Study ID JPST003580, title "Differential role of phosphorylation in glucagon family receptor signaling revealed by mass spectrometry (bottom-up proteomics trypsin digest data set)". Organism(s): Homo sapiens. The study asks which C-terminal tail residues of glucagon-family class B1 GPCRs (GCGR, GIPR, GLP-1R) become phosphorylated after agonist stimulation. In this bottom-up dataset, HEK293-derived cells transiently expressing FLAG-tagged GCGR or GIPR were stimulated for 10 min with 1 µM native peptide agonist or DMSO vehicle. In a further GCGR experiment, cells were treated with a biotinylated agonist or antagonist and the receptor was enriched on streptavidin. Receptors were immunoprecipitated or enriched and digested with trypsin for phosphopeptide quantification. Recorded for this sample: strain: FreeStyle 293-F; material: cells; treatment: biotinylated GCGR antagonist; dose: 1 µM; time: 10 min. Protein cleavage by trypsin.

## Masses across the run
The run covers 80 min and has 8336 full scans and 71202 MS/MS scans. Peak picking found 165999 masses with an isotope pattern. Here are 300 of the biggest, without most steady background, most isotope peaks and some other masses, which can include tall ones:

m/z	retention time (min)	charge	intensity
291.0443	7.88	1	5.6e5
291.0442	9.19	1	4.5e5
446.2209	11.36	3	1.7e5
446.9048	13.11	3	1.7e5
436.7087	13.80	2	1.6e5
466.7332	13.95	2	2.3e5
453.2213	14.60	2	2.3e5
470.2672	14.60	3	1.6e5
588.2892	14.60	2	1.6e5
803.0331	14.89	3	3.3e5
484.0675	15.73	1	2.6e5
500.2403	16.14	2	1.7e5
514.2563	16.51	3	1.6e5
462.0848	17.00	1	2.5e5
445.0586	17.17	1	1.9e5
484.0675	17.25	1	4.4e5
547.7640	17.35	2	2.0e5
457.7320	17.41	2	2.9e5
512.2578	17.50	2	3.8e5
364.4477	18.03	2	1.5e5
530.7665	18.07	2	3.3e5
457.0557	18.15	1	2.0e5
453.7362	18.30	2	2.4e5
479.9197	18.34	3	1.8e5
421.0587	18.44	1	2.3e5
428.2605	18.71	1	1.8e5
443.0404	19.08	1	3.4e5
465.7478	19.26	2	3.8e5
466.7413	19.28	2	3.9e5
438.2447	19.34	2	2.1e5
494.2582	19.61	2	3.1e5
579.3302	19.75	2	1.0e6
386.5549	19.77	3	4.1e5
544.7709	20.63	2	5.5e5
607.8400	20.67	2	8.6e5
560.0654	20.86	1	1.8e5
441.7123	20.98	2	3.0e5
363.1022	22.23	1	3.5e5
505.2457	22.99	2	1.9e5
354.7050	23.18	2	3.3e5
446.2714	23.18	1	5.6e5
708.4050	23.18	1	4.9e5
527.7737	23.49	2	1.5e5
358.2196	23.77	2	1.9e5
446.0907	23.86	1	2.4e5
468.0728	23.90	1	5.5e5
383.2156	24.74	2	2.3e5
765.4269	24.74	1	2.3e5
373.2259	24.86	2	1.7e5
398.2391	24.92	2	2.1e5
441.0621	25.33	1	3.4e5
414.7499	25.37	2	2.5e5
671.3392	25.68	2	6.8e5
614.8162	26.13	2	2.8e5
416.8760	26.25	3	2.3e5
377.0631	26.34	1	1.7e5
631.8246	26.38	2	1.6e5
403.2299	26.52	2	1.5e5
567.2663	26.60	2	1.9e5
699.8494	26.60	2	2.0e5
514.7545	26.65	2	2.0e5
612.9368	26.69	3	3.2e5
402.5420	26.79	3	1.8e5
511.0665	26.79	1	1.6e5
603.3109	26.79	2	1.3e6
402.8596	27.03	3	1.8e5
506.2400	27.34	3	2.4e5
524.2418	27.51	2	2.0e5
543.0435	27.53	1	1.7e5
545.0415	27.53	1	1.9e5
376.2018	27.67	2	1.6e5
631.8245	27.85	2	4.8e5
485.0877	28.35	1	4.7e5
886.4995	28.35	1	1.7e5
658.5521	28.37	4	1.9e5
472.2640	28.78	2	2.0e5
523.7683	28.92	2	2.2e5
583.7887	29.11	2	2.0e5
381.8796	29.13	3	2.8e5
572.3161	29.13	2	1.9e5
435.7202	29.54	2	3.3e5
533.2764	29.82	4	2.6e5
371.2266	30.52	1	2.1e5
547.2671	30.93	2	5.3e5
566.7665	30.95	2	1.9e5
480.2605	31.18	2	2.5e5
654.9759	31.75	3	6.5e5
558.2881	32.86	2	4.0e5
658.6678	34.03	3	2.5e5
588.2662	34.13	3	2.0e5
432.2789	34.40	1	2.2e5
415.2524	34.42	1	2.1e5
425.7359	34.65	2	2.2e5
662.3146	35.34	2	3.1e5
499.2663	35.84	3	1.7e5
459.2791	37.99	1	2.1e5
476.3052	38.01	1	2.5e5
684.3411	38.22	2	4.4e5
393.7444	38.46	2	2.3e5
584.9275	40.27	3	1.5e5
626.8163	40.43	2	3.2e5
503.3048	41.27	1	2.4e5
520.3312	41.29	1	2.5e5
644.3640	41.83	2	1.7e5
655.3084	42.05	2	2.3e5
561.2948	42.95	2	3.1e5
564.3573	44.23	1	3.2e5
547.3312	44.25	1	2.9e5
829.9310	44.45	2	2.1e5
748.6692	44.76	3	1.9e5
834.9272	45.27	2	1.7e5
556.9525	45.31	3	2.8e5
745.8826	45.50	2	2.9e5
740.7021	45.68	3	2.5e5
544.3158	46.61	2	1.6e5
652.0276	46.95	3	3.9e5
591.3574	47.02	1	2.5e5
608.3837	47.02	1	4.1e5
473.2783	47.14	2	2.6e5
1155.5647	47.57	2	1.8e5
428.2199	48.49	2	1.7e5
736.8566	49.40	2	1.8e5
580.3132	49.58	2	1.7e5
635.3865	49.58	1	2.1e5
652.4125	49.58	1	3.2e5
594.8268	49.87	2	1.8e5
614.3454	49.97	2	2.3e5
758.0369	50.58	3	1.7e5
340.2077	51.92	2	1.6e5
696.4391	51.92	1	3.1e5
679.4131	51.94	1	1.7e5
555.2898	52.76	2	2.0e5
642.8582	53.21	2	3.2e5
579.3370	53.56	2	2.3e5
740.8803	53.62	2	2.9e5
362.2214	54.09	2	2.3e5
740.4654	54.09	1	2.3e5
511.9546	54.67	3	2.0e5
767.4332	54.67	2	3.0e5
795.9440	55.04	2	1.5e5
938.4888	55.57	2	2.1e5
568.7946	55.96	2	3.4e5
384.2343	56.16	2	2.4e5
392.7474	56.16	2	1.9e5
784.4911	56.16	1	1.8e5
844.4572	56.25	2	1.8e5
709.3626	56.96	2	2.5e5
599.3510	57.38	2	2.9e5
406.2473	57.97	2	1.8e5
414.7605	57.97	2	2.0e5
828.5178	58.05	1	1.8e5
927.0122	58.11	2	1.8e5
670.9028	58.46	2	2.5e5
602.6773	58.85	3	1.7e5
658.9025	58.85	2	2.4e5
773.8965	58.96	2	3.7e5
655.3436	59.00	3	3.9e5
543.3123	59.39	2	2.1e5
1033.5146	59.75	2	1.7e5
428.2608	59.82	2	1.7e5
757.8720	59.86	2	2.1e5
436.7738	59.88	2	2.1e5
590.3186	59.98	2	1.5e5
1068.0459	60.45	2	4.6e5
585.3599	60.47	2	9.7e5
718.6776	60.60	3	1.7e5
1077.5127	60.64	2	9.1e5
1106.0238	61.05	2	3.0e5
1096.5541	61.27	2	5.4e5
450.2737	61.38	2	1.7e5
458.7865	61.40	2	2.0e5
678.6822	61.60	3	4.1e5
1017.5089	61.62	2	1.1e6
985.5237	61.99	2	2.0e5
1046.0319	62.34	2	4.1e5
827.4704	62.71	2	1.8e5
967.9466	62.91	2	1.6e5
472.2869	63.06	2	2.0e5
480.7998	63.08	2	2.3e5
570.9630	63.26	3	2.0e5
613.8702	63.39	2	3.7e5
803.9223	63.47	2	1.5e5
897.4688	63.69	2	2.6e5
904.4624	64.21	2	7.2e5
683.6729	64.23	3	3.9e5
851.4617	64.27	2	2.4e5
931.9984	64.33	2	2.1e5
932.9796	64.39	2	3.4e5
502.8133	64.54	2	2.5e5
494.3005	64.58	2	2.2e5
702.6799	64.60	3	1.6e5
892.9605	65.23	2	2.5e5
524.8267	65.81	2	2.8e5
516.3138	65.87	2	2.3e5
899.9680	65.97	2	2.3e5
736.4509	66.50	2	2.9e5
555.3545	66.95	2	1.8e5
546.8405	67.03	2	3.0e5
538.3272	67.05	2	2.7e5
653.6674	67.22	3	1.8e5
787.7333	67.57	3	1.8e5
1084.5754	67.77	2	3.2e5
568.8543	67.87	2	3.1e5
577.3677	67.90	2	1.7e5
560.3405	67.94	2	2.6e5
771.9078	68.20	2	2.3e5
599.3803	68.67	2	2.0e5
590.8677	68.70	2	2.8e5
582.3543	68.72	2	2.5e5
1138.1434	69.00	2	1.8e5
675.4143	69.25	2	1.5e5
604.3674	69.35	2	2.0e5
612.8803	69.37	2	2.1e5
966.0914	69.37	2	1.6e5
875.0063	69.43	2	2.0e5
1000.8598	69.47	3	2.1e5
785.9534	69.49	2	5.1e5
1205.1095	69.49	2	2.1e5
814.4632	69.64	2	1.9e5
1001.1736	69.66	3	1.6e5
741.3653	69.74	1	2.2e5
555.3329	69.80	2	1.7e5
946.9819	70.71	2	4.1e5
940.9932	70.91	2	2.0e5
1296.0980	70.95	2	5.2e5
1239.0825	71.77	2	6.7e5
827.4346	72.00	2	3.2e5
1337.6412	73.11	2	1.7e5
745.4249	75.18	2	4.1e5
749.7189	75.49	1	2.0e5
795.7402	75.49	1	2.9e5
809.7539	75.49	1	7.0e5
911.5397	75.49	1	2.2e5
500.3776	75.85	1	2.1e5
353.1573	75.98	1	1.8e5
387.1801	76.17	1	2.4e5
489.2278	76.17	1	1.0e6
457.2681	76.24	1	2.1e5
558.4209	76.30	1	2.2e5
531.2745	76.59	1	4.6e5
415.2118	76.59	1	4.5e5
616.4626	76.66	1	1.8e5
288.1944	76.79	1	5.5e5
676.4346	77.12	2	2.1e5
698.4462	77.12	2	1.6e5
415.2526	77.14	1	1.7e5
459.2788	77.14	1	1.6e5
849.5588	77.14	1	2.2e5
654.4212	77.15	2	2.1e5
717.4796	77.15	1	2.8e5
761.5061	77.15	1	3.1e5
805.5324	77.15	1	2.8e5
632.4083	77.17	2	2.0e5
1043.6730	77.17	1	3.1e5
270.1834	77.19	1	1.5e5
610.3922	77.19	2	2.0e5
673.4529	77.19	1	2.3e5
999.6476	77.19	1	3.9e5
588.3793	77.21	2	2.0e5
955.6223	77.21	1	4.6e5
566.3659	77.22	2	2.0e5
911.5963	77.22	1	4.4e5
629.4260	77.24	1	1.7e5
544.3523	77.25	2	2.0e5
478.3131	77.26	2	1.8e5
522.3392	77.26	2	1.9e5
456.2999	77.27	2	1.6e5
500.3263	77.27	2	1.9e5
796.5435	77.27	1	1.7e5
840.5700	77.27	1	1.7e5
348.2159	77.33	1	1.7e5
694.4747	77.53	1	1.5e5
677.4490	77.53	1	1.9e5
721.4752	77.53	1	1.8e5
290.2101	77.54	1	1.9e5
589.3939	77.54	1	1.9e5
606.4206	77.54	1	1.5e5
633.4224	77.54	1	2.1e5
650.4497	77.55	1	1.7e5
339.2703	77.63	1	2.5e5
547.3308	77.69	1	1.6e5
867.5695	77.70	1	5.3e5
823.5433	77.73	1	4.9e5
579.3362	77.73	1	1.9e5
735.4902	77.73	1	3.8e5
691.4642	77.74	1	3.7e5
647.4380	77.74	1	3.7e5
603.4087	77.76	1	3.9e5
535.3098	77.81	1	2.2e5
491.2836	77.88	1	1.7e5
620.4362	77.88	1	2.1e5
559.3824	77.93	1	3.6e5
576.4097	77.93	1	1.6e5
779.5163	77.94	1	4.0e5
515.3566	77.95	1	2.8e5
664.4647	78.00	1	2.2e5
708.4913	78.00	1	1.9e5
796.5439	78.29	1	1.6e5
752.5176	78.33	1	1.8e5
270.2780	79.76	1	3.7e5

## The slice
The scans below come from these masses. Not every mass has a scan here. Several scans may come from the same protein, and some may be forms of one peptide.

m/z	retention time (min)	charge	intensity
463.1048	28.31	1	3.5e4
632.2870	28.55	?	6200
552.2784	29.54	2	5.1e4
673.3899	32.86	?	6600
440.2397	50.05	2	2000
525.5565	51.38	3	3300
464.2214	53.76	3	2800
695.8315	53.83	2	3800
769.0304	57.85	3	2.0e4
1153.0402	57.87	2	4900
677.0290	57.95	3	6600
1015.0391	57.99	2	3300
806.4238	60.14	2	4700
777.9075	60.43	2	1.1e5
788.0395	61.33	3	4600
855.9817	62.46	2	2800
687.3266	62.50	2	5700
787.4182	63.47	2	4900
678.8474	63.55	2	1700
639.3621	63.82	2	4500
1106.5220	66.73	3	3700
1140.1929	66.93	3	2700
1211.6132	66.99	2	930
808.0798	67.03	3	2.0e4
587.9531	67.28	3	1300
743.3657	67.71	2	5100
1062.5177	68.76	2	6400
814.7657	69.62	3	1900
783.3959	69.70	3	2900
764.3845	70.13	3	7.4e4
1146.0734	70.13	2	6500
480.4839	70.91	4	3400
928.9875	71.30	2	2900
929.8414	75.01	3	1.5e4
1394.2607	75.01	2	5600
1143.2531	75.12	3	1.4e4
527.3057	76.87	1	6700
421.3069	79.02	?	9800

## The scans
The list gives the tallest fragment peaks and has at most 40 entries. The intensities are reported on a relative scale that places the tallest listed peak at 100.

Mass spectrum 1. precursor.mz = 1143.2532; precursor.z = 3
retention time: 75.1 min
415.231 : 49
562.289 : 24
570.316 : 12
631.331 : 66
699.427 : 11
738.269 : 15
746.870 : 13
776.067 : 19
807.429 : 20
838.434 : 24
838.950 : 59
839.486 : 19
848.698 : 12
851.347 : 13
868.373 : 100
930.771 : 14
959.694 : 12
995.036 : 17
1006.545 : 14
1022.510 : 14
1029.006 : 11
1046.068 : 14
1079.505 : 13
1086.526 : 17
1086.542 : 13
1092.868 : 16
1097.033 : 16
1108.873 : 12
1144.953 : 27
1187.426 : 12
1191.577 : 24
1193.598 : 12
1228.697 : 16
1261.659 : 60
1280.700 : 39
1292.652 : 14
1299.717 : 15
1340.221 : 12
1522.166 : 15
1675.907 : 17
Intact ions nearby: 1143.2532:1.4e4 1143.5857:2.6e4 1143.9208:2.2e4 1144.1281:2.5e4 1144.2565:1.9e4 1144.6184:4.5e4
Peak labels: 631.33 -> y12²⁺, 738.27 -> b6-NH3, 807.43 -> y7, 838.43 -> y16²⁺, 851.35 -> b7-NH3, 868.37 -> b7, 995.04 -> y19²⁺, 1006.55 -> y9, 1191.58 -> b10, 1261.66 -> y12, 1280.70 -> y24²⁺, 1292.65 -> b11, 1675.91 -> y16
Rank 1: FC(+57.02)DAFNIPLITFVDVPGFLPGTAQEYGGIIR (prob. 0.90)
Protein: Propionyl-CoA carboxylase beta chain, mitochondrial (PCCB, P05166)

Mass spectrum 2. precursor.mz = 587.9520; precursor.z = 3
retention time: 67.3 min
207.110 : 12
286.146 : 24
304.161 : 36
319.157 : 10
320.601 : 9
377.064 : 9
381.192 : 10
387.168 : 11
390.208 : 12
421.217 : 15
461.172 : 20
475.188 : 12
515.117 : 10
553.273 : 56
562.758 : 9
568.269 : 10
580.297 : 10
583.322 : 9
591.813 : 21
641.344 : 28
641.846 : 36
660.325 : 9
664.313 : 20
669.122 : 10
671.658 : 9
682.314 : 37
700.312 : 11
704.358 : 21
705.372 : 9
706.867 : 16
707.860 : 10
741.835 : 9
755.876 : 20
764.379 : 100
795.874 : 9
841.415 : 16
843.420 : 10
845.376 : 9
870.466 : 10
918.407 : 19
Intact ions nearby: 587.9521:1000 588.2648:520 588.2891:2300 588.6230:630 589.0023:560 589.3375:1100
Peak labels: 207.11 -> a2, 304.16 -> y2, 421.22 -> y7²⁺, 461.17 -> int(N(+0.98)MVD), 591.81 -> y10²⁺, 641.34 -> y11²⁺, 641.85 -> y11²⁺ M+1, 704.36 -> y6, 706.87 -> y12²⁺, 764.38 -> y13²⁺, 841.42 -> y7
Rank 1: AYN(+0.98)MVDIIHSVVDER (prob. 0.99)
Protein: Propionyl-CoA carboxylase beta chain, mitochondrial (PCCB, P05166)

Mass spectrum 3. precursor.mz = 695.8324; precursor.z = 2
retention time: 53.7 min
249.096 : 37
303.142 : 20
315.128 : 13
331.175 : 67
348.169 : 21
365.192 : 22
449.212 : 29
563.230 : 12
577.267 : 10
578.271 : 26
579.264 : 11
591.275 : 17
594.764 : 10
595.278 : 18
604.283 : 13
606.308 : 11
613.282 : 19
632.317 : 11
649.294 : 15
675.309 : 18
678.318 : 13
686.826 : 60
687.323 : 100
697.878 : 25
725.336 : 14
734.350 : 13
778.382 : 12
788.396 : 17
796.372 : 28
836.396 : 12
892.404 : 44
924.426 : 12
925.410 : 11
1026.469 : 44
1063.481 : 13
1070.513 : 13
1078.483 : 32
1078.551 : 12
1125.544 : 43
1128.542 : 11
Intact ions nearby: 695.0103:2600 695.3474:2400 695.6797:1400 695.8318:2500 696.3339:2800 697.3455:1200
Peak labels: 249.10 -> b2-NH3, 303.14 -> y2, 348.17 -> b3-NH3, 365.19 -> b3, 449.21 -> b4-NH3, 577.27 -> b5-H2O, 578.27 -> y4, 595.28 -> b5, 604.28 -> b10-H2O²⁺, 613.28 -> b10²⁺, 649.29 -> b6-NH3, 686.83 -> precursor-H2O²⁺, 687.32 -> precursor-NH3²⁺, 725.34 -> y5, 796.37 -> y6, 924.43 -> b8-NH3, 925.41 -> y7, 1026.47 -> y8, 1070.51 -> b9-H2O, 1125.54 -> y9
Rank 1: QHVTEAFQFHF (prob. 0.99)
Protein: D-3-phosphoglycerate dehydrogenase (PHGDH, O43175)

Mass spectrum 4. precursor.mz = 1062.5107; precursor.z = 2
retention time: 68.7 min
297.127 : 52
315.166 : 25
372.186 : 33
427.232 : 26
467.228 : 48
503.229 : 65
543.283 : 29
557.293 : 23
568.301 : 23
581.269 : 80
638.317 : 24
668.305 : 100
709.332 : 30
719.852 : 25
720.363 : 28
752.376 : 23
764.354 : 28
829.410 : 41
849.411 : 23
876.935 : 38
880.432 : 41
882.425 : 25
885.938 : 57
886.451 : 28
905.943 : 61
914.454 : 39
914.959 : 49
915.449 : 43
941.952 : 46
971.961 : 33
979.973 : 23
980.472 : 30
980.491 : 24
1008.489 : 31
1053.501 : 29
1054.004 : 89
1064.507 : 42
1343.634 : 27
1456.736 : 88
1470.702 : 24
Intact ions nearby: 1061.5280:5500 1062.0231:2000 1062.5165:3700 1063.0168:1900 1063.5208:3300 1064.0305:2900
Peak labels: 297.13 -> y2, 315.17 -> int(ISN), 372.19 -> int(SNLG), 467.23 -> y4, 581.27 -> y5, 668.31 -> y6, 719.85 -> b13-H2O²⁺, 720.36 -> b13-NH3²⁺, 752.38 -> b6, 764.35 -> y7-NH3, 829.41 -> b15²⁺, 876.94 -> b16-H2O²⁺, 880.43 -> b7, 882.43 -> y8, 885.94 -> b16²⁺, 905.94 -> b17-NH3²⁺, 914.45 -> b17²⁺, 914.96 -> b17²⁺ M+1, 941.95 -> y17²⁺, 979.97 -> b18²⁺, 980.47 -> b18²⁺ M+1, 1053.50 -> precursor-H2O²⁺, 1054.00 -> precursor-NH3²⁺, 1343.63 -> b12, 1456.74 -> b13
Rank 1: LQPHEFQGGTFTISNLGMF (prob. 0.99)
Protein: Dihydrolipoyllysine-residue acetyltransferase component of pyruvate dehydrogenase complex, mitochondrial (DLAT, P10515)

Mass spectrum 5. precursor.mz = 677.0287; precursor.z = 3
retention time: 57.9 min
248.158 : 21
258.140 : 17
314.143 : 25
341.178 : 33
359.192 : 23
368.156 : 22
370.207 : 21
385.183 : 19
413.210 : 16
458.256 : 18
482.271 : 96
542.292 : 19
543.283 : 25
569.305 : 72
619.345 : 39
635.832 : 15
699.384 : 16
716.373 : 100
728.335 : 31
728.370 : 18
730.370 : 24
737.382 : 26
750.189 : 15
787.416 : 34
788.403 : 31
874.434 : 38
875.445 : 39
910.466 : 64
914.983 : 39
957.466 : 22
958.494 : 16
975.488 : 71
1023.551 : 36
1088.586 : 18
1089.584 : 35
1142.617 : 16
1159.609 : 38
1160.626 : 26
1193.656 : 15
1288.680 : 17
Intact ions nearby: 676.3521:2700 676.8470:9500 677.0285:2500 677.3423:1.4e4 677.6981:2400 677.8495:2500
Peak labels: 248.16 -> y2, 314.14 -> int(NAQ), 341.18 -> b4-H2O, 359.19 -> b4, 370.21 -> int(GVVN), 385.18 -> int(NAQA), 413.21 -> int(VNAQ), 458.26 -> b5, 482.27 -> y4, 569.31 -> y5, 635.83 -> y12-NH3²⁺, 716.37 -> y6, 728.37 -> y14-NH3²⁺, 787.42 -> y7, 874.43 -> y8, 875.45 -> y8 M+1, 914.98 -> y18²⁺, 957.47 -> y9-H2O, 975.49 -> y9, 1088.59 -> y10, 1159.61 -> y11
Rank 1: SLTGVVNAQALTSAFSPHTK (prob. 0.99)
Protein: D-3-phosphoglycerate dehydrogenase (PHGDH, O43175)

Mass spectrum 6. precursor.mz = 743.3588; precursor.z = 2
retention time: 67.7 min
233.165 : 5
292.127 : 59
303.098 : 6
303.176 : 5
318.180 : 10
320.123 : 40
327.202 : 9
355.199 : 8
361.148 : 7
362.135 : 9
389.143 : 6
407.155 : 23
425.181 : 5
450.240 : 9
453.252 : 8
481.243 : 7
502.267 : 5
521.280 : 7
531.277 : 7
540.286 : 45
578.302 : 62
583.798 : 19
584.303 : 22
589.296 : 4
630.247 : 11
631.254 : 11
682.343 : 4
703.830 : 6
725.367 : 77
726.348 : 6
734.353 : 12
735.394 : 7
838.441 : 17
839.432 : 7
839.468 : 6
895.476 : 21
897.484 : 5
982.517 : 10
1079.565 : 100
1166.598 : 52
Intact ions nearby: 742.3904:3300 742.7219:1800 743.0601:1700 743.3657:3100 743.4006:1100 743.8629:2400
Peak labels: 292.13 -> a2, 303.18 -> y2, 318.18 -> int(GIF), 320.12 -> b2, 355.20 -> int(PSGI), 389.14 -> b3-H2O, 407.16 -> b3, 450.24 -> y3, 502.27 -> int(PSGIF), 521.28 -> y4, 531.28 -> y10-H2O²⁺, 540.29 -> y10²⁺, 578.30 -> y5, 583.80 -> y11²⁺, 584.30 -> y11²⁺ M+1, 630.25 -> b6-H2O, 725.37 -> y6, 734.35 -> precursor-H2O²⁺, 838.44 -> y7, 895.48 -> y8, 982.52 -> y9, 1079.57 -> y10, 1166.60 -> y11
Rank 1: (+57.02)-DFSPSGIFGAFQR (prob. 0.70) / anything else (prob. 0.30)
Protein: ATP synthase F(0) complex subunit f, mitochondrial (ATP5MF, P56134), if the peptide is right

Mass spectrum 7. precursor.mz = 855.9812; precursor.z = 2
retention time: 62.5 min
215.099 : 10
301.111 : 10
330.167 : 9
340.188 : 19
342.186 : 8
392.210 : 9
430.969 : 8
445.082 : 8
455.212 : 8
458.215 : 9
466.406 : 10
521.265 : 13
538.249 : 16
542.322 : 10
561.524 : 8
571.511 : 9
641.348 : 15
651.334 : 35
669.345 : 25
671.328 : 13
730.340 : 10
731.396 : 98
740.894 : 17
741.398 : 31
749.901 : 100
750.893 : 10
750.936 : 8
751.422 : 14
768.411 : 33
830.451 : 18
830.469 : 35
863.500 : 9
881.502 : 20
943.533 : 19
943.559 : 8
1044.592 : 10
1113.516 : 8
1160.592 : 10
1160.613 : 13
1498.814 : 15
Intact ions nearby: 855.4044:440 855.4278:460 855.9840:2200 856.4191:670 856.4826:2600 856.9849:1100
Peak labels: none made
Rank 1: no confident match

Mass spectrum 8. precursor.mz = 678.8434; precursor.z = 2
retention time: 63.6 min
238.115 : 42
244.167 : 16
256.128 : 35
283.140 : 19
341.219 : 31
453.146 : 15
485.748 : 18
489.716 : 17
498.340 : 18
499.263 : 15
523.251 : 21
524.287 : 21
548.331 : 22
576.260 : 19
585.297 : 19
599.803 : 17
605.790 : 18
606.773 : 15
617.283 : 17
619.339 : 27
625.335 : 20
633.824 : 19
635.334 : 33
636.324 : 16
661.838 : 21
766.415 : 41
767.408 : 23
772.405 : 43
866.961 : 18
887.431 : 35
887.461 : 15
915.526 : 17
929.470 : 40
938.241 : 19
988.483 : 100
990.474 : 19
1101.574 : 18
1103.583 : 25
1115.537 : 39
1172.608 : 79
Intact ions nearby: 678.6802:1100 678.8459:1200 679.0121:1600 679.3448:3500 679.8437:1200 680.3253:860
Peak labels: 238.12 -> b3-H2O, 256.13 -> b3, 485.75 -> y8-H2O²⁺, 524.29 -> y4, 585.30 -> b6, 625.34 -> y5, 635.33 -> y11²⁺, 772.41 -> y6, 887.43 -> y7, 988.48 -> y8, 1101.57 -> y9, 1172.61 -> y10
Rank 1: SPALTDFTFMVK (prob. 0.99)
Protein: Propionyl-CoA carboxylase beta chain, mitochondrial (PCCB, P05166)

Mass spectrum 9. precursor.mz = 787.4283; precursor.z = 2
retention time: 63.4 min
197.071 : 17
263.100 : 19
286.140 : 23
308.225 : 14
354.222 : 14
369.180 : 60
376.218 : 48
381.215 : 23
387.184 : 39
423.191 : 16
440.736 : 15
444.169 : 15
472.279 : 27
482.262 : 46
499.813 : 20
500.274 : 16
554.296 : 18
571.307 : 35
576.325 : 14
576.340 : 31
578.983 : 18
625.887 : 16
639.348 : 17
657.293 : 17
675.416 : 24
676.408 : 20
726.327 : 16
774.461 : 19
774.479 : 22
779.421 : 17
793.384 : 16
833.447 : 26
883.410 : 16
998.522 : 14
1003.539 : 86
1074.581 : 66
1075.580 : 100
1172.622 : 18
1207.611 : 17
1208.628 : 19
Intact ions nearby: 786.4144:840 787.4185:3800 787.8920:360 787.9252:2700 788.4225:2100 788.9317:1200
Peak labels: none made
Rank 1: unassigned

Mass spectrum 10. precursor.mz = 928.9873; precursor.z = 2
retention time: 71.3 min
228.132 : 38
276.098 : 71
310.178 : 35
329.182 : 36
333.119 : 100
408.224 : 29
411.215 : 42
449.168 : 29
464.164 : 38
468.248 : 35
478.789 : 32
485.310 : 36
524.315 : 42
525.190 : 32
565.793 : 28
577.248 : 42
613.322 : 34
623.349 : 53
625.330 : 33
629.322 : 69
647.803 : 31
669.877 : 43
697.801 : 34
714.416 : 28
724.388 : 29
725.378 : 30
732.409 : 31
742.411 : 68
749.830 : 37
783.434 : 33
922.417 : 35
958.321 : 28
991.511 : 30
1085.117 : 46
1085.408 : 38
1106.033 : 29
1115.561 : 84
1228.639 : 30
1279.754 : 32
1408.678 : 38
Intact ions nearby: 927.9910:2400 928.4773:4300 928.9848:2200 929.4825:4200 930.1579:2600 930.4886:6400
Peak labels: 276.10 -> y2, 329.18 -> int(QIS), 333.12 -> y3, 464.16 -> y4, 577.25 -> y5, 629.32 -> b7, 714.42 -> a8, 724.39 -> b8-H2O, 725.38 -> b8-NH3, 742.41 -> b8, 1115.56 -> y10, 1228.64 -> y11
Rank 1: NVTASGVIPQISLIMGPC(+57.02) (prob. 0.90)
Protein: Propionyl-CoA carboxylase beta chain, mitochondrial (PCCB, P05166)

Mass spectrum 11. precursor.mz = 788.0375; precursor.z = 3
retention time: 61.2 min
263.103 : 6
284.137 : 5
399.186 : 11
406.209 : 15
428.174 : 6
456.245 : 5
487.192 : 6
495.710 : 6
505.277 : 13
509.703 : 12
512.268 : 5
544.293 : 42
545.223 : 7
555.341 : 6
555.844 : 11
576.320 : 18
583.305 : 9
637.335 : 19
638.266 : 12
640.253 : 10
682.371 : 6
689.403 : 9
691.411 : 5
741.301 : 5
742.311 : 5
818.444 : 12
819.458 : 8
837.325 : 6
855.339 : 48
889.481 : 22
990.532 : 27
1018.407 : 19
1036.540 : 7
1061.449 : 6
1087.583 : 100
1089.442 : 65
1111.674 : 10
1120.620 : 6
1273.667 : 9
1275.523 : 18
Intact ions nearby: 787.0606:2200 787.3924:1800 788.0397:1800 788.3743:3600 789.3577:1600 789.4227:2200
Peak labels: 284.14 -> int(WP), 399.19 -> int(PTAE), 406.21 -> y4, 428.17 -> b7²⁺, 505.28 -> y5, 509.70 -> b8²⁺, 544.29 -> y11²⁺, 545.22 -> b9²⁺, 576.32 -> y6, 583.31 -> int(PTAEIA), 637.34 -> y12²⁺, 638.27 -> b10²⁺, 640.25 -> b5, 689.40 -> y7, 741.30 -> b6, 818.44 -> y8, 837.33 -> b7-H2O, 855.34 -> b7, 889.48 -> y9, 990.53 -> y10, 1018.41 -> b8, 1061.45 -> a9, 1087.58 -> y11, 1089.44 -> b9, 1273.67 -> y12, 1275.52 -> b10
Rank 1: (+57.02)-HLC(+57.02)GDTNYAWPTAEIAVMGAK (prob. 0.45) / H(+57.02)LC(+57.02)GDTNYAWPTAEIAVMGAK (prob. 0.25) / anything else (prob. 0.30)
Protein: Propionyl-CoA carboxylase beta chain, mitochondrial (PCCB, P05166), if the peptide is right

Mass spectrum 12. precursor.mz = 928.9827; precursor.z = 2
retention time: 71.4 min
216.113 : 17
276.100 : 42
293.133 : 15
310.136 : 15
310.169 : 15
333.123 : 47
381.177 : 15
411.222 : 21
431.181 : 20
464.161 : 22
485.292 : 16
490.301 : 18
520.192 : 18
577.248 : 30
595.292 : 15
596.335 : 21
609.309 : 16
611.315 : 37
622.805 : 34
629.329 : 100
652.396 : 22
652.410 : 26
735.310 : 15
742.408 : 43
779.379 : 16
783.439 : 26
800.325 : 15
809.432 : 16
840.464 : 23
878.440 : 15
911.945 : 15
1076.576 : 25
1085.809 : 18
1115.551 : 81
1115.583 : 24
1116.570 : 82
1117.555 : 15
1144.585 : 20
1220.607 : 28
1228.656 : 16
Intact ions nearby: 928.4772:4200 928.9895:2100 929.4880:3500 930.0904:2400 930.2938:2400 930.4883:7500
Same precursor as scan 10 and at about the same time. Recurring here: scan 10's b7, b8, y2, y3, y4, y5, y10 and y11.
Peak labels: 276.10 -> y2, 333.12 -> y3, 464.16 -> y4, 577.25 -> y5, 611.32 -> b7-H2O, 629.33 -> b7, 742.41 -> b8, 1115.55 -> y10, 1228.66 -> y11
Rank 1: NVTASGVIPQISLIMGPC(+57.02) (prob. 0.90)
Protein: Propionyl-CoA carboxylase beta chain, mitochondrial (PCCB, P05166)

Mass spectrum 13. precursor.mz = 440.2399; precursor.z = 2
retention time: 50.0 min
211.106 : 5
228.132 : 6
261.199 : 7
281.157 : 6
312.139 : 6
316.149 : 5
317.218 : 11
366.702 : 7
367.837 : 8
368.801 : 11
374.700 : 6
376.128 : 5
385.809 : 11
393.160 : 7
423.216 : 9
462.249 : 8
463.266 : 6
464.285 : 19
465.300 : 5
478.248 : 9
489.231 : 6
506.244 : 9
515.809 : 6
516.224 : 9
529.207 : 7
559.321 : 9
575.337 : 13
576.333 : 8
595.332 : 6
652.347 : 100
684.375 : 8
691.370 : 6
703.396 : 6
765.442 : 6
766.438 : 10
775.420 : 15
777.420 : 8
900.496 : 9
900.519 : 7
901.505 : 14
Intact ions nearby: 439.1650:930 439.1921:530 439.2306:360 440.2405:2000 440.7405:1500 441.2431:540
Peak labels: 211.11 -> b2-NH3, 228.13 -> b2, 317.22 -> y3, 374.70 -> y7-NH3²⁺, 393.16 -> int(GMFG), 464.29 -> y4, 595.33 -> y5, 652.35 -> y6, 765.44 -> y7
Rank 1: NLGMFGIK (prob. 0.99)
Protein: Dihydrolipoyllysine-residue acetyltransferase component of pyruvate dehydrogenase complex, mitochondrial (DLAT, P10515)

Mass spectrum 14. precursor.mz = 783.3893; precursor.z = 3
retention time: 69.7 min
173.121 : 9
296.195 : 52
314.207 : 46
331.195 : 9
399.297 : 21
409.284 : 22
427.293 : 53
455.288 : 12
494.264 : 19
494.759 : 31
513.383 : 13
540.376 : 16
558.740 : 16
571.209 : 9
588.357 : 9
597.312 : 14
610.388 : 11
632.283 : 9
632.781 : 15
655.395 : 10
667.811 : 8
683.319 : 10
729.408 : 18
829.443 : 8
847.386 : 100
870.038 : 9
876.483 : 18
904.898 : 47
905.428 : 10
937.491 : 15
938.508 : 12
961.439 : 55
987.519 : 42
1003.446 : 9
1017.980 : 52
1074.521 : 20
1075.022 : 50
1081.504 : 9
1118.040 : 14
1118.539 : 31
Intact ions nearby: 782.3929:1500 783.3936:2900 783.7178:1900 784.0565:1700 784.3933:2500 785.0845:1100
Peak labels: 296.20 -> b3-H2O, 314.21 -> b3, 399.30 -> a4, 409.28 -> b4-H2O, 427.29 -> b4, 455.29 -> int(LLLD), 540.38 -> b5, 597.31 -> y4, 655.40 -> b6, 847.39 -> y14²⁺, 904.90 -> y15²⁺, 961.44 -> y16²⁺, 1017.98 -> y17²⁺, 1074.52 -> y18²⁺, 1075.02 -> y18²⁺ M+1, 1118.04 -> y19²⁺, 1118.54 -> y19²⁺ M+1
Rank 1: ISLLLDPGSFVESDMFVEH(+57.02)R (prob. 0.30) / ISLLLDPGSFVESDMFVE(+57.02)HR (prob. 0.05) / anything else (prob. 0.65)
Protein: Propionyl-CoA carboxylase beta chain, mitochondrial (PCCB, P05166), if the peptide is right

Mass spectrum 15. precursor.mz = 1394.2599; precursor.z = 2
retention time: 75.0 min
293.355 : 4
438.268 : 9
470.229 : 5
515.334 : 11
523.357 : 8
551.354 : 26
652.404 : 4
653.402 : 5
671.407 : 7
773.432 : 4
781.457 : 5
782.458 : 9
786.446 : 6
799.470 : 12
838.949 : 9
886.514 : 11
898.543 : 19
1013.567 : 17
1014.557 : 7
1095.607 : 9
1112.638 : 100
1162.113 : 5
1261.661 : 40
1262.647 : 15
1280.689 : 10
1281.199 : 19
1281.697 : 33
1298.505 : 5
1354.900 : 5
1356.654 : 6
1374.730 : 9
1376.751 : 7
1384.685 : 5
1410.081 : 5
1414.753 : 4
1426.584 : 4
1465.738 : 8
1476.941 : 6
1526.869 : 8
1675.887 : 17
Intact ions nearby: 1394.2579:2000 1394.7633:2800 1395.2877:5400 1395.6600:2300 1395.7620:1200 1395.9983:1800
Against scan 1, this peptide measures about 640.23 Da lighter. Recurring here: that scan's y12, y16 and y24²⁺. Moved by the same mass: that scan's b10 to 551.35 (b5 here), b11 to 652.40 (b6 here).
Peak labels: 438.27 -> b4, 515.33 -> y5, 551.35 -> b5, 652.40 -> b6, 781.46 -> b7-H2O, 782.46 -> b7-NH3, 799.47 -> b7, 898.54 -> b8, 1013.57 -> b9, 1095.61 -> b10-NH3, 1112.64 -> b10, 1261.66 -> y12, 1280.69 -> y24²⁺, 1281.20 -> y24²⁺ M+1, 1281.70 -> y24²⁺ M+2, 1374.73 -> y13, 1526.87 -> b14, 1675.89 -> y16
Rank 1: NIPLITFVDVPGFLPGTAQEYGGIIR (prob. 0.90)
Protein: Propionyl-CoA carboxylase beta chain, mitochondrial (PCCB, P05166)

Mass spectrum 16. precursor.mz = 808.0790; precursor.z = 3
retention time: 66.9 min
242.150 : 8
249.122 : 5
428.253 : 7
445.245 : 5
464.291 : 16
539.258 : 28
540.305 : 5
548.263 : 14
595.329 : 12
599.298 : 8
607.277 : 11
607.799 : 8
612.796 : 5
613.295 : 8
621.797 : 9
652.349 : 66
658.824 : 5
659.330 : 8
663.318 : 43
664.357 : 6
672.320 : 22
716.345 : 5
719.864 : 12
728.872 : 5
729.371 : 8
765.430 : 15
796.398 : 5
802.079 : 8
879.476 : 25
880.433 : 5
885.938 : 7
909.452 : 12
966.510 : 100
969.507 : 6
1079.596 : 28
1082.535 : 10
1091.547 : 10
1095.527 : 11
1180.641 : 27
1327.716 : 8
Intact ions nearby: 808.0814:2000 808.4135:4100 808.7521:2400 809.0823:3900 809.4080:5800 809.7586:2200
Against scan 4, the neutral mass is about 298.21 Da heavier. Recurring here: that scan's b7 and b16²⁺. Shifted by that mass: that scan's y2 to 595.33 (y5 here), y4 to 765.43 (y7 here), y5 to 879.48 (y8 here), y6 to 966.51 (y9 here), y8 to 1180.64 (y11 here).
Peak labels: 242.15 -> b2, 249.12 -> int(TF), 428.25 -> int(ISNL), 464.29 -> y4, 539.26 -> b10-H2O²⁺, 540.31 -> y10²⁺, 548.26 -> b10²⁺, 595.33 -> y5, 612.80 -> b11-H2O²⁺, 613.30 -> b11-NH3²⁺, 621.80 -> b11²⁺, 652.35 -> y6, 663.32 -> b12-H2O²⁺, 664.36 -> y12²⁺, 672.32 -> b12²⁺, 719.86 -> b13-H2O²⁺, 728.87 -> b13²⁺, 729.37 -> b13²⁺ M+1, 765.43 -> y7, 802.08 -> precursor-H2O³⁺, 879.48 -> y8, 880.43 -> b7, 885.94 -> b16²⁺, 909.45 -> y17²⁺, 966.51 -> y9, 1079.60 -> y10, 1082.54 -> y20-NH3²⁺, 1095.53 -> b10, 1180.64 -> y11, 1327.72 -> y12
Rank 1: LQPHEFQGGTFTISNLGMFGIK (prob. 0.99)
Protein: Dihydrolipoyllysine-residue acetyltransferase component of pyruvate dehydrogenase complex, mitochondrial (DLAT, P10515)

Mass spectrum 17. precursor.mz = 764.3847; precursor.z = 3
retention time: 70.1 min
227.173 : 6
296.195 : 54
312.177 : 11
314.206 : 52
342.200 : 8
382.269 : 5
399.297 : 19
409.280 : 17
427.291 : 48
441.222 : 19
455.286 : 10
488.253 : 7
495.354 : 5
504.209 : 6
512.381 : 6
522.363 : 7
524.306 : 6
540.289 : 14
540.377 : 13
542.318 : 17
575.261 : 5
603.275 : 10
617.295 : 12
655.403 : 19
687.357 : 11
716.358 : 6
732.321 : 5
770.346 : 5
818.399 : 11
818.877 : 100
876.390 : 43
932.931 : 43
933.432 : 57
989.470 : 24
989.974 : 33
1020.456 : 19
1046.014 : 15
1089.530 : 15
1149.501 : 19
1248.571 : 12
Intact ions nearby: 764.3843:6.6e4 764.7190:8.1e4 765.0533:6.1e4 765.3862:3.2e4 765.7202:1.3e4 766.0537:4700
Peak labels: 296.20 -> b3-H2O, 312.18 -> y2, 314.21 -> b3, 342.20 -> int(LLD), 399.30 -> a4, 409.28 -> b4-H2O, 427.29 -> b4, 441.22 -> y3, 455.29 -> int(LLLD), 488.25 -> int(PGSFV), 512.38 -> a5, 522.36 -> b5-H2O, 540.29 -> y4, 540.38 -> b5, 575.26 -> y9²⁺, 617.30 -> int(PGSFVE), 655.40 -> b6, 687.36 -> y5, 770.35 -> y13²⁺, 818.40 -> y6, 818.88 -> y14²⁺, 876.39 -> y15²⁺, 932.93 -> y16²⁺, 933.43 -> y7, 989.47 -> y17²⁺, 989.97 -> y17²⁺ M+1, 1020.46 -> y8, 1046.01 -> y18²⁺, 1089.53 -> y19²⁺, 1149.50 -> y9, 1248.57 -> y10
Rank 1: ISLLLDPGSFVESDMFVEHR (prob. 0.99)
Protein: Propionyl-CoA carboxylase beta chain, mitochondrial (PCCB, P05166)

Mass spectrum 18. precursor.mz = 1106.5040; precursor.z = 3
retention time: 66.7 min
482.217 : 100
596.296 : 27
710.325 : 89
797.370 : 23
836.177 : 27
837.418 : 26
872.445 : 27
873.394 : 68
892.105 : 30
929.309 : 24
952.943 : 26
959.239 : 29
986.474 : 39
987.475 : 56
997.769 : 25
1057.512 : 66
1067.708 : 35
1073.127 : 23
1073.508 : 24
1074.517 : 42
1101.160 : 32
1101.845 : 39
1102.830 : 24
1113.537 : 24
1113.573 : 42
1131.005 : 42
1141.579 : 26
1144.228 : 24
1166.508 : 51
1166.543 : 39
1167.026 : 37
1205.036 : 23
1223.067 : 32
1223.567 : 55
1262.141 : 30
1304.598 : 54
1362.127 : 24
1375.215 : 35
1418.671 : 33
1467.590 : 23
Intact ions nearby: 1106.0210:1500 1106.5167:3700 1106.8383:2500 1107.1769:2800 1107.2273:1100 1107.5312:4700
Peak labels: 482.22 -> y3, 710.33 -> y5, 873.39 -> y6, 986.47 -> y7, 1057.51 -> y8, 1131.01 -> b19²⁺, 1166.51 -> b20²⁺, 1223.07 -> b21²⁺, 1223.57 -> b21²⁺ M+1, 1304.60 -> b22²⁺, 1362.13 -> b23²⁺, 1418.67 -> b24²⁺
Rank 1: LSVHQLVENTDETYC(+57.02)IDNEALYDIC(+57.02)FR (prob. 0.60) / anything else (prob. 0.40)
Protein: Tubulin beta chain (TUBB, P07437) (or a close relative), if the peptide is right

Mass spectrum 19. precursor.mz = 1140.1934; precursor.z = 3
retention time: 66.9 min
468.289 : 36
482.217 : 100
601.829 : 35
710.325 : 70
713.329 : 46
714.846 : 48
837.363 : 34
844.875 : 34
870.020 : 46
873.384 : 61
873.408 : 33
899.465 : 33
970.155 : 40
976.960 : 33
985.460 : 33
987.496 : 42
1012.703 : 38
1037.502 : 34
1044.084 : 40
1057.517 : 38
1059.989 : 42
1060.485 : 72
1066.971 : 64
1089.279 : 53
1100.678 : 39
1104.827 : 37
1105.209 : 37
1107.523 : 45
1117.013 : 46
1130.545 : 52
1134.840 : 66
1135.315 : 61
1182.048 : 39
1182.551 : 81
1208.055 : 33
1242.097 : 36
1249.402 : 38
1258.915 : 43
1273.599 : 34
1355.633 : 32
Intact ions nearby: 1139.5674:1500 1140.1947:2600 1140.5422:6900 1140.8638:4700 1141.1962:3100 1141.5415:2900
Peak labels: 482.22 -> y3, 710.33 -> y5, 844.88 -> y13²⁺, 873.38 -> y6, 1057.52 -> y8, 1059.99 -> b18²⁺, 1060.49 -> b18²⁺ M+1, 1117.01 -> b19²⁺, 1208.06 -> b21-H2O²⁺, 1273.60 -> b22²⁺
Rank 1: TLSVHQLVENTDETYC(+57.02)IDNEALYDIC(+57.02)FR (prob. 0.90)
Protein: Tubulin beta chain (TUBB, P07437) (or a close relative)

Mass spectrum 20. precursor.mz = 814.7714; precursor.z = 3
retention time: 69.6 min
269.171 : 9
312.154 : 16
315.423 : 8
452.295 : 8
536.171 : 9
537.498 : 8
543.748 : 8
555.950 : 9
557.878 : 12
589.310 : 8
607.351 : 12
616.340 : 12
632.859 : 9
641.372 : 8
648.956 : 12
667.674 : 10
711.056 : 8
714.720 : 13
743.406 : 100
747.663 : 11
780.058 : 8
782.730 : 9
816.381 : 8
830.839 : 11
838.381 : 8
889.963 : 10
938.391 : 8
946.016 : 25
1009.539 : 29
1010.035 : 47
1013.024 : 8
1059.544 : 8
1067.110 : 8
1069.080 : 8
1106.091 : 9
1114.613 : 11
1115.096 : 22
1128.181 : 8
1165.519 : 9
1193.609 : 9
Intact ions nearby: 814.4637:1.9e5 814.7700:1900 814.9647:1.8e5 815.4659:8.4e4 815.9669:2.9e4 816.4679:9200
Peak labels: 312.15 -> b3, 607.35 -> y5, 711.06 -> y19³⁺, 743.41 -> y13-H2O²⁺, 1009.54 -> y18²⁺, 1010.04 -> y18²⁺ M+1, 1106.09 -> y20-NH3²⁺, 1114.61 -> y20²⁺
Rank 1: DVPIGAIIC(+57.02)ITVGKPED(+57.02)IEAFK (prob. 0.15) / DVPIGAIIC(+57.02)ITVGKPE(+57.02)DIEAFK (prob. 0.15) / DVPIGAIIC(+57.02)ITVGK(+57.02)PEDIEAFK (prob. 0.05) / anything else (prob. 0.65)
Protein: Dihydrolipoyllysine-residue acetyltransferase component of pyruvate dehydrogenase complex, mitochondrial (DLAT, P10515), if the peptide is right

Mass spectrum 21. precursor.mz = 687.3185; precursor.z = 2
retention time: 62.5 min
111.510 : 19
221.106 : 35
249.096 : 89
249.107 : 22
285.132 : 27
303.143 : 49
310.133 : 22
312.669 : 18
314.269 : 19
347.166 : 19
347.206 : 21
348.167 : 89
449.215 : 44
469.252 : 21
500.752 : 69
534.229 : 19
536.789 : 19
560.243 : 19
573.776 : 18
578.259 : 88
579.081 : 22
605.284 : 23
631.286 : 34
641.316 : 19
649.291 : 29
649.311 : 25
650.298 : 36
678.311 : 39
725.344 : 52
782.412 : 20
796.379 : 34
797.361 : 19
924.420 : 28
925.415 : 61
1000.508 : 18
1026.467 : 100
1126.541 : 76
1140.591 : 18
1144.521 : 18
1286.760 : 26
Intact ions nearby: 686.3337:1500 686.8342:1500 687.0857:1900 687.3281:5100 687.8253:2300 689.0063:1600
Against scan 3, the neutral mass is about 17.03 Da lighter. Recurring here: scan 3's y2, y5, y6, y7 and y8. Moved by the same mass: scan 3's b3 to 348.17, b5 to 578.26.
Peak labels: 221.11 -> a2, 249.10 -> b2, 285.13 -> y2-H2O, 303.14 -> y2, 348.17 -> b3, 449.22 -> b4, 560.24 -> b5-H2O, 578.26 -> b5, 631.29 -> b6-H2O, 649.29 -> b6, 678.31 -> precursor-H2O²⁺, 725.34 -> y5, 796.38 -> y6, 924.42 -> b8, 925.42 -> y7, 1026.47 -> y8
Rank 1: (-17.03)-QHVTEAFQFHF (prob. 0.99)
Protein: D-3-phosphoglycerate dehydrogenase (PHGDH, O43175)

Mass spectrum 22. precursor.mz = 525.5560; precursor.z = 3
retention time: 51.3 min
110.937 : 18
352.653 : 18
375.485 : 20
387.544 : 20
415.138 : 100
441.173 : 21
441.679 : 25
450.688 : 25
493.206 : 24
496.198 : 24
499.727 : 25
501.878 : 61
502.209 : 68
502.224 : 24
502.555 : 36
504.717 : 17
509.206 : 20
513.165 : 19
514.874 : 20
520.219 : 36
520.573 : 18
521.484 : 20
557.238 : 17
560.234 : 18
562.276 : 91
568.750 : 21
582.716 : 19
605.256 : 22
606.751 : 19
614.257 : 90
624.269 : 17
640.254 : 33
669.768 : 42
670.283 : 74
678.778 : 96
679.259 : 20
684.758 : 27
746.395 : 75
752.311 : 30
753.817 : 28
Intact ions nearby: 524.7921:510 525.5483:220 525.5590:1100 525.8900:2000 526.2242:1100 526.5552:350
Peak labels: 441.68 -> y7-NH3²⁺, 499.73 -> y8²⁺, 501.88 -> y12³⁺, 502.21 -> y12³⁺ M+1, 557.24 -> y9²⁺, 562.28 -> y4, 605.26 -> y10-H2O²⁺, 614.26 -> y10²⁺, 669.77 -> y11-H2O²⁺, 678.78 -> y11²⁺, 746.40 -> y6, 752.31 -> y12²⁺
Rank 1: AFENDVDALC(+57.02)NLR plus a calcium ion in place of two protons (+37.947 Da), site not determined (prob. 0.90)
Protein: Propionyl-CoA carboxylase beta chain, mitochondrial (PCCB, P05166)

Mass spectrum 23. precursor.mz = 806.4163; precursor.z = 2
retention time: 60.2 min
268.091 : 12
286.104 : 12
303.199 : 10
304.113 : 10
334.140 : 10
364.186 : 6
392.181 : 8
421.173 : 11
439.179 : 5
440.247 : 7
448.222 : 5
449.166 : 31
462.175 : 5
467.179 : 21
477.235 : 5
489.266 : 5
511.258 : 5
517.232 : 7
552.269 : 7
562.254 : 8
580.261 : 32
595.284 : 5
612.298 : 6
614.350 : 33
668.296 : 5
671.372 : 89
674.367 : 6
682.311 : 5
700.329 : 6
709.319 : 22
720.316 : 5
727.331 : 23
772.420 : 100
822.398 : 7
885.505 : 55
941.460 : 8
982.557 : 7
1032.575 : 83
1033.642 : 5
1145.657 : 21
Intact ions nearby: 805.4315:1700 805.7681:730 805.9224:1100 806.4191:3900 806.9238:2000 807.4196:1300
Peak labels: 286.10 -> b3-H2O, 304.11 -> b3, 364.19 -> int(SYL), 449.17 -> b4-H2O, 467.18 -> b4, 511.26 -> int(SYLF), 552.27 -> a5, 562.25 -> b5-H2O, 580.26 -> b5, 614.35 -> y5, 671.37 -> y6, 709.32 -> b6-H2O, 727.33 -> b6, 772.42 -> y7, 822.40 -> b7-H2O, 885.51 -> y8, 941.46 -> b8, 1032.58 -> y9, 1145.66 -> y10
Rank 1: DTSYLFITGPD(+57.02)VVK (prob. 0.65) / DTSYLFITGPDVVK(+57.02) (prob. 0.05) / anything else (prob. 0.30)
Protein: Propionyl-CoA carboxylase beta chain, mitochondrial (PCCB, P05166), if the peptide is right

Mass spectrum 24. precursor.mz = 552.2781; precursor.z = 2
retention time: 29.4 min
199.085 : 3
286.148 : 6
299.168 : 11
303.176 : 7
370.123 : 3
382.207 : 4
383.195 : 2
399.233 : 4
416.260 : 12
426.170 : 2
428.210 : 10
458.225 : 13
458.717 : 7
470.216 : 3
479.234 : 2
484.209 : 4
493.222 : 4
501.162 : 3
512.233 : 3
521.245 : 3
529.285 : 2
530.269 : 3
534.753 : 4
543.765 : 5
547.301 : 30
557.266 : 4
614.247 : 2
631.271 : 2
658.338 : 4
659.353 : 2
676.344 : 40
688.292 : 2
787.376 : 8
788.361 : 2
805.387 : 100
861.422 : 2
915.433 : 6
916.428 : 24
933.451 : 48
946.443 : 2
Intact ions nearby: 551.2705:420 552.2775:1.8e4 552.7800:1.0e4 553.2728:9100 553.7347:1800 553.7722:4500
Peak labels: 299.17 -> b3, 428.21 -> b4, 458.23 -> y7-H2O²⁺, 458.72 -> y7-NH3²⁺, 529.29 -> y4-H2O, 530.27 -> y4-NH3, 543.77 -> precursor-NH3²⁺, 547.30 -> y4, 557.27 -> b5, 658.34 -> y5-H2O, 676.34 -> y5, 787.38 -> y6-H2O, 788.36 -> y6-NH3, 805.39 -> y6, 915.43 -> y7-H2O, 916.43 -> y7-NH3, 933.45 -> y7
Rank 1: AVQEETRDR (prob. 0.99)
Protein: Sialic acid-binding Ig-like lectin 7 (SIGLEC7, Q9Y286) (or a close relative)

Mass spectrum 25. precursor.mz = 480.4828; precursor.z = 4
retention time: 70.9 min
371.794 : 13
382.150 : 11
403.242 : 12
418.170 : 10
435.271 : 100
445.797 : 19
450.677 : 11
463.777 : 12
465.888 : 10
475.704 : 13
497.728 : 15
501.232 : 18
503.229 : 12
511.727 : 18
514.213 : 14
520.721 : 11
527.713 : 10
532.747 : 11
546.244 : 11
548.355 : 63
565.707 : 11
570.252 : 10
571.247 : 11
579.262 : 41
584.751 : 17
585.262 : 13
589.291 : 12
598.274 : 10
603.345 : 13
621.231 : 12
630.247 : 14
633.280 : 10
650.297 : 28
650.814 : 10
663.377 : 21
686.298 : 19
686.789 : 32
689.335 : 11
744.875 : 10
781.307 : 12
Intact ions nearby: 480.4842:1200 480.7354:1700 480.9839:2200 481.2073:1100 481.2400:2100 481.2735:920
Peak labels: 435.27 -> y3, 548.36 -> y4, 663.38 -> y5, 781.31 -> b7
Rank 1: IQEGVESLAGYADIFLR and a calcium ion in place of two protons (+37.947 Da), position not fixed by the fragments (prob. 0.40) / anything else (prob. 0.60)
Protein: Propionyl-CoA carboxylase beta chain, mitochondrial (PCCB, P05166), if the peptide is right

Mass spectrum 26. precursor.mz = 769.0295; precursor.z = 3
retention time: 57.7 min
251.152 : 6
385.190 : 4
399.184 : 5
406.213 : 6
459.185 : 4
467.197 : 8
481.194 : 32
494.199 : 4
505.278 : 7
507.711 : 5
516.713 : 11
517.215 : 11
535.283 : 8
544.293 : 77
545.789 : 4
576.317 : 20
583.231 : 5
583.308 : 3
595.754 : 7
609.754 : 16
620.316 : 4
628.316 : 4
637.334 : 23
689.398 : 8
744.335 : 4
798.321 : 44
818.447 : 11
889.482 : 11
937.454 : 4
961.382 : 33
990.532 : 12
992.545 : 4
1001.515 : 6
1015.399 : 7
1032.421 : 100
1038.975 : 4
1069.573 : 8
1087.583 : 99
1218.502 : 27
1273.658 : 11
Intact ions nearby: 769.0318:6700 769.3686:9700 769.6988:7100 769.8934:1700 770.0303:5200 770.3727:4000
Peak labels: 251.15 -> b2, 385.19 -> int(WPT), 406.21 -> y4, 481.19 -> b8²⁺, 505.28 -> y5, 507.71 -> b9-H2O²⁺, 516.71 -> b9²⁺, 517.22 -> b9²⁺ M+1, 535.28 -> y11-H2O²⁺, 544.29 -> y11²⁺, 576.32 -> y6, 583.23 -> b5, 583.31 -> int(PTAEIA), 609.75 -> b10²⁺, 637.33 -> y12²⁺, 689.40 -> y7, 798.32 -> b7, 818.45 -> y8, 889.48 -> y9, 961.38 -> b8, 990.53 -> y10, 1015.40 -> b9-NH3, 1032.42 -> b9, 1069.57 -> y11-H2O, 1087.58 -> y11, 1218.50 -> b10, 1273.66 -> y12
Rank 1: HLC(+57.02)GDTNYAWPTAEIAVMGAK (prob. 0.99)
Protein: Propionyl-CoA carboxylase beta chain, mitochondrial (PCCB, P05166)

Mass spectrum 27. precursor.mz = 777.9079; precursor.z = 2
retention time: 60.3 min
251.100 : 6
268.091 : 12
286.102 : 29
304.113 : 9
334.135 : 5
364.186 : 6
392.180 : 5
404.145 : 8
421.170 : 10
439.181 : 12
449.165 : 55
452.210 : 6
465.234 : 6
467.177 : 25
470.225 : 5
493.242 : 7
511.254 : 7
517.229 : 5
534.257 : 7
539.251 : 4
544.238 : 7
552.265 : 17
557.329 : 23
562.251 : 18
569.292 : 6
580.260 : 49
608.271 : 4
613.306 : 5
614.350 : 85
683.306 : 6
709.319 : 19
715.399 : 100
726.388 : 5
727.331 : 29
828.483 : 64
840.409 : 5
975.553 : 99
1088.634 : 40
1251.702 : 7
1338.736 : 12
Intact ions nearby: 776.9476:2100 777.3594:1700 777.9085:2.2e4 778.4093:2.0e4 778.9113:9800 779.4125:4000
Peak labels: 251.10 -> int(SY), 286.10 -> b3-H2O, 304.11 -> b3, 364.19 -> int(SYL), 439.18 -> a4, 449.17 -> b4-H2O, 465.23 -> int(TSYL), 467.18 -> b4, 511.25 -> int(SYLF), 552.27 -> a5, 557.33 -> y5, 562.25 -> b5-H2O, 580.26 -> b5, 614.35 -> y6, 709.32 -> b6-H2O, 715.40 -> y7, 727.33 -> b6, 828.48 -> y8, 840.41 -> b7, 975.55 -> y9, 1088.63 -> y10, 1251.70 -> y11, 1338.74 -> y12
Rank 1: DTSYLFITGPDVVK (prob. 0.99)
Protein: Propionyl-CoA carboxylase beta chain, mitochondrial (PCCB, P05166)

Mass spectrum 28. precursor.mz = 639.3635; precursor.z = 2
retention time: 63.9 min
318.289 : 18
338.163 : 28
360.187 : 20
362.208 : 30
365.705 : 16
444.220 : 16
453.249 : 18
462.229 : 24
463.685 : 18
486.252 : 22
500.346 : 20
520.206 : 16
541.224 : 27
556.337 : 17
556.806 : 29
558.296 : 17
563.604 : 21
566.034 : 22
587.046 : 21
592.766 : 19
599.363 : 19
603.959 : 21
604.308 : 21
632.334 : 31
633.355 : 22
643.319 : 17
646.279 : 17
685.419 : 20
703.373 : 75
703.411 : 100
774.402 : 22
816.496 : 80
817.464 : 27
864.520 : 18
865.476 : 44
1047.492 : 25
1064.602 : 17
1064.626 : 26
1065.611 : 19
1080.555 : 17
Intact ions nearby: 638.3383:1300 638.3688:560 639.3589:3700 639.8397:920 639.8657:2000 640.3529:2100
Peak labels: 444.22 -> b4-H2O, 462.23 -> b4, 556.34 -> y5, 703.41 -> y6, 816.50 -> y7, 1064.60 -> y9, 1065.61 -> y9 M+1
Rank 1: (+57.02)-GVTFLFPIQAK (prob. 0.40) / anything else (prob. 0.60)
Protein: Nucleolar RNA helicase 2 (DDX21, Q9NR30), if the peptide is right

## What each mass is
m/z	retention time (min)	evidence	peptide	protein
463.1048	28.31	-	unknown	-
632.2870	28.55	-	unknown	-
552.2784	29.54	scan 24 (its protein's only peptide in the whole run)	AVQEETRDR	SIGLEC7 (or a close relative) (rests on one peptide)
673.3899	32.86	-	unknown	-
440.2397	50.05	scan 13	NLGMFGIK	DLAT
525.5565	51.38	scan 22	AFENDVDALC(+57.02)NLR + a calcium ion in place of two protons (+37.947 Da) (site open)	PCCB
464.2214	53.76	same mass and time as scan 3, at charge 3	QHVTEAFQFHF	PHGDH
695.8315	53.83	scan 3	QHVTEAFQFHF	PHGDH
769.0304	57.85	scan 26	HLC(+57.02)GDTNYAWPTAEIAVMGAK	PCCB
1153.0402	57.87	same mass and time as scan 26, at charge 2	HLC(+57.02)GDTNYAWPTAEIAVMGAK	PCCB
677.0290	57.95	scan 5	SLTGVVNAQALTSAFSPHTK	PHGDH
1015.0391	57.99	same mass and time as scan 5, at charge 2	SLTGVVNAQALTSAFSPHTK	PHGDH
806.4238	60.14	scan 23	DTSYLFITGPD(+57.02)VVK (uncertain)	PCCB, if the peptide is right
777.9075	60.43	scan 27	DTSYLFITGPDVVK	PCCB
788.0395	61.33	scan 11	(+57.02)-HLC(+57.02)GDTNYAWPTAEIAVMGAK (only a guess)	PCCB, if the peptide is right
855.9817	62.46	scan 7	unknown	-
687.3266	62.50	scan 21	(-17.03)-QHVTEAFQFHF	PHGDH
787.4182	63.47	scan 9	unknown	-
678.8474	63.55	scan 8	SPALTDFTFMVK	PCCB
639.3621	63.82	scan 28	(+57.02)-GVTFLFPIQAK (only a guess)	DDX21, if the peptide is right
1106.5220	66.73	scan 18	LSVHQLVENTDETYC(+57.02)IDNEALYDIC(+57.02)FR (uncertain)	TUBB (or a close relative), if the peptide is right
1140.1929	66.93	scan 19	TLSVHQLVENTDETYC(+57.02)IDNEALYDIC(+57.02)FR	TUBB (or a close relative)
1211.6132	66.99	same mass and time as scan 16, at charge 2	LQPHEFQGGTFTISNLGMFGIK	DLAT
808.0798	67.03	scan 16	LQPHEFQGGTFTISNLGMFGIK	DLAT
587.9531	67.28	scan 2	AYN(+0.98)MVDIIHSVVDER	PCCB
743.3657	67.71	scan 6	(+57.02)-DFSPSGIFGAFQR (uncertain)	ATP5MF, if the peptide is right
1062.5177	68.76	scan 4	LQPHEFQGGTFTISNLGMF	DLAT
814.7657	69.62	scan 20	DVPIGAIIC(+57.02)ITVGKPED(+57.02)IEAFK (only a guess)	DLAT, if the peptide is right
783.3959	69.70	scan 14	ISLLLDPGSFVESDMFVEH(+57.02)R (only a guess)	PCCB, if the peptide is right
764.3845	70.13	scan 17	ISLLLDPGSFVESDMFVEHR	PCCB
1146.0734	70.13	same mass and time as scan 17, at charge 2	ISLLLDPGSFVESDMFVEHR	PCCB
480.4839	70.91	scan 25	IQEGVESLAGYADIFLR with a calcium ion in place of two protons (+37.947 Da); the site is not settled (only a guess)	PCCB, if the peptide is right
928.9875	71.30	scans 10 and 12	NVTASGVIPQISLIMGPC(+57.02)	PCCB
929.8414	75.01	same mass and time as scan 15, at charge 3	NIPLITFVDVPGFLPGTAQEYGGIIR	PCCB
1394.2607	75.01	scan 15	NIPLITFVDVPGFLPGTAQEYGGIIR	PCCB
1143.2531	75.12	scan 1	FC(+57.02)DAFNIPLITFVDVPGFLPGTAQEYGGIIR	PCCB
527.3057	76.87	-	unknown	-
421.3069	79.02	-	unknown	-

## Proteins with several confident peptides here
- Scans 1, 2, 8, 10, 12, 15, 17, 22, 26 and 27: 9 peptides of Propionyl-CoA carboxylase beta chain, mitochondrial (PCCB, P05166). These scans cover residues 70-89, 183-200, 207-232, 260-272, 313-327, 380-410 and 446-466 of its 539 residues. Scans 11, 14, 23 and 25 may belong here too.
- Scans 3, 5 and 21: 2 peptides of D-3-phosphoglycerate dehydrogenase (PHGDH, O43175). These scans cover residues 311-330 and 523-533 of its 533 residues.
- Scans 4, 13 and 16: 3 peptides of Dihydrolipoyllysine-residue acetyltransferase component of pyruvate dehydrogenase complex, mitochondrial (DLAT, P10515). These scans cover residues 553-574 of its 647 residues. Scan 20 may belong here too.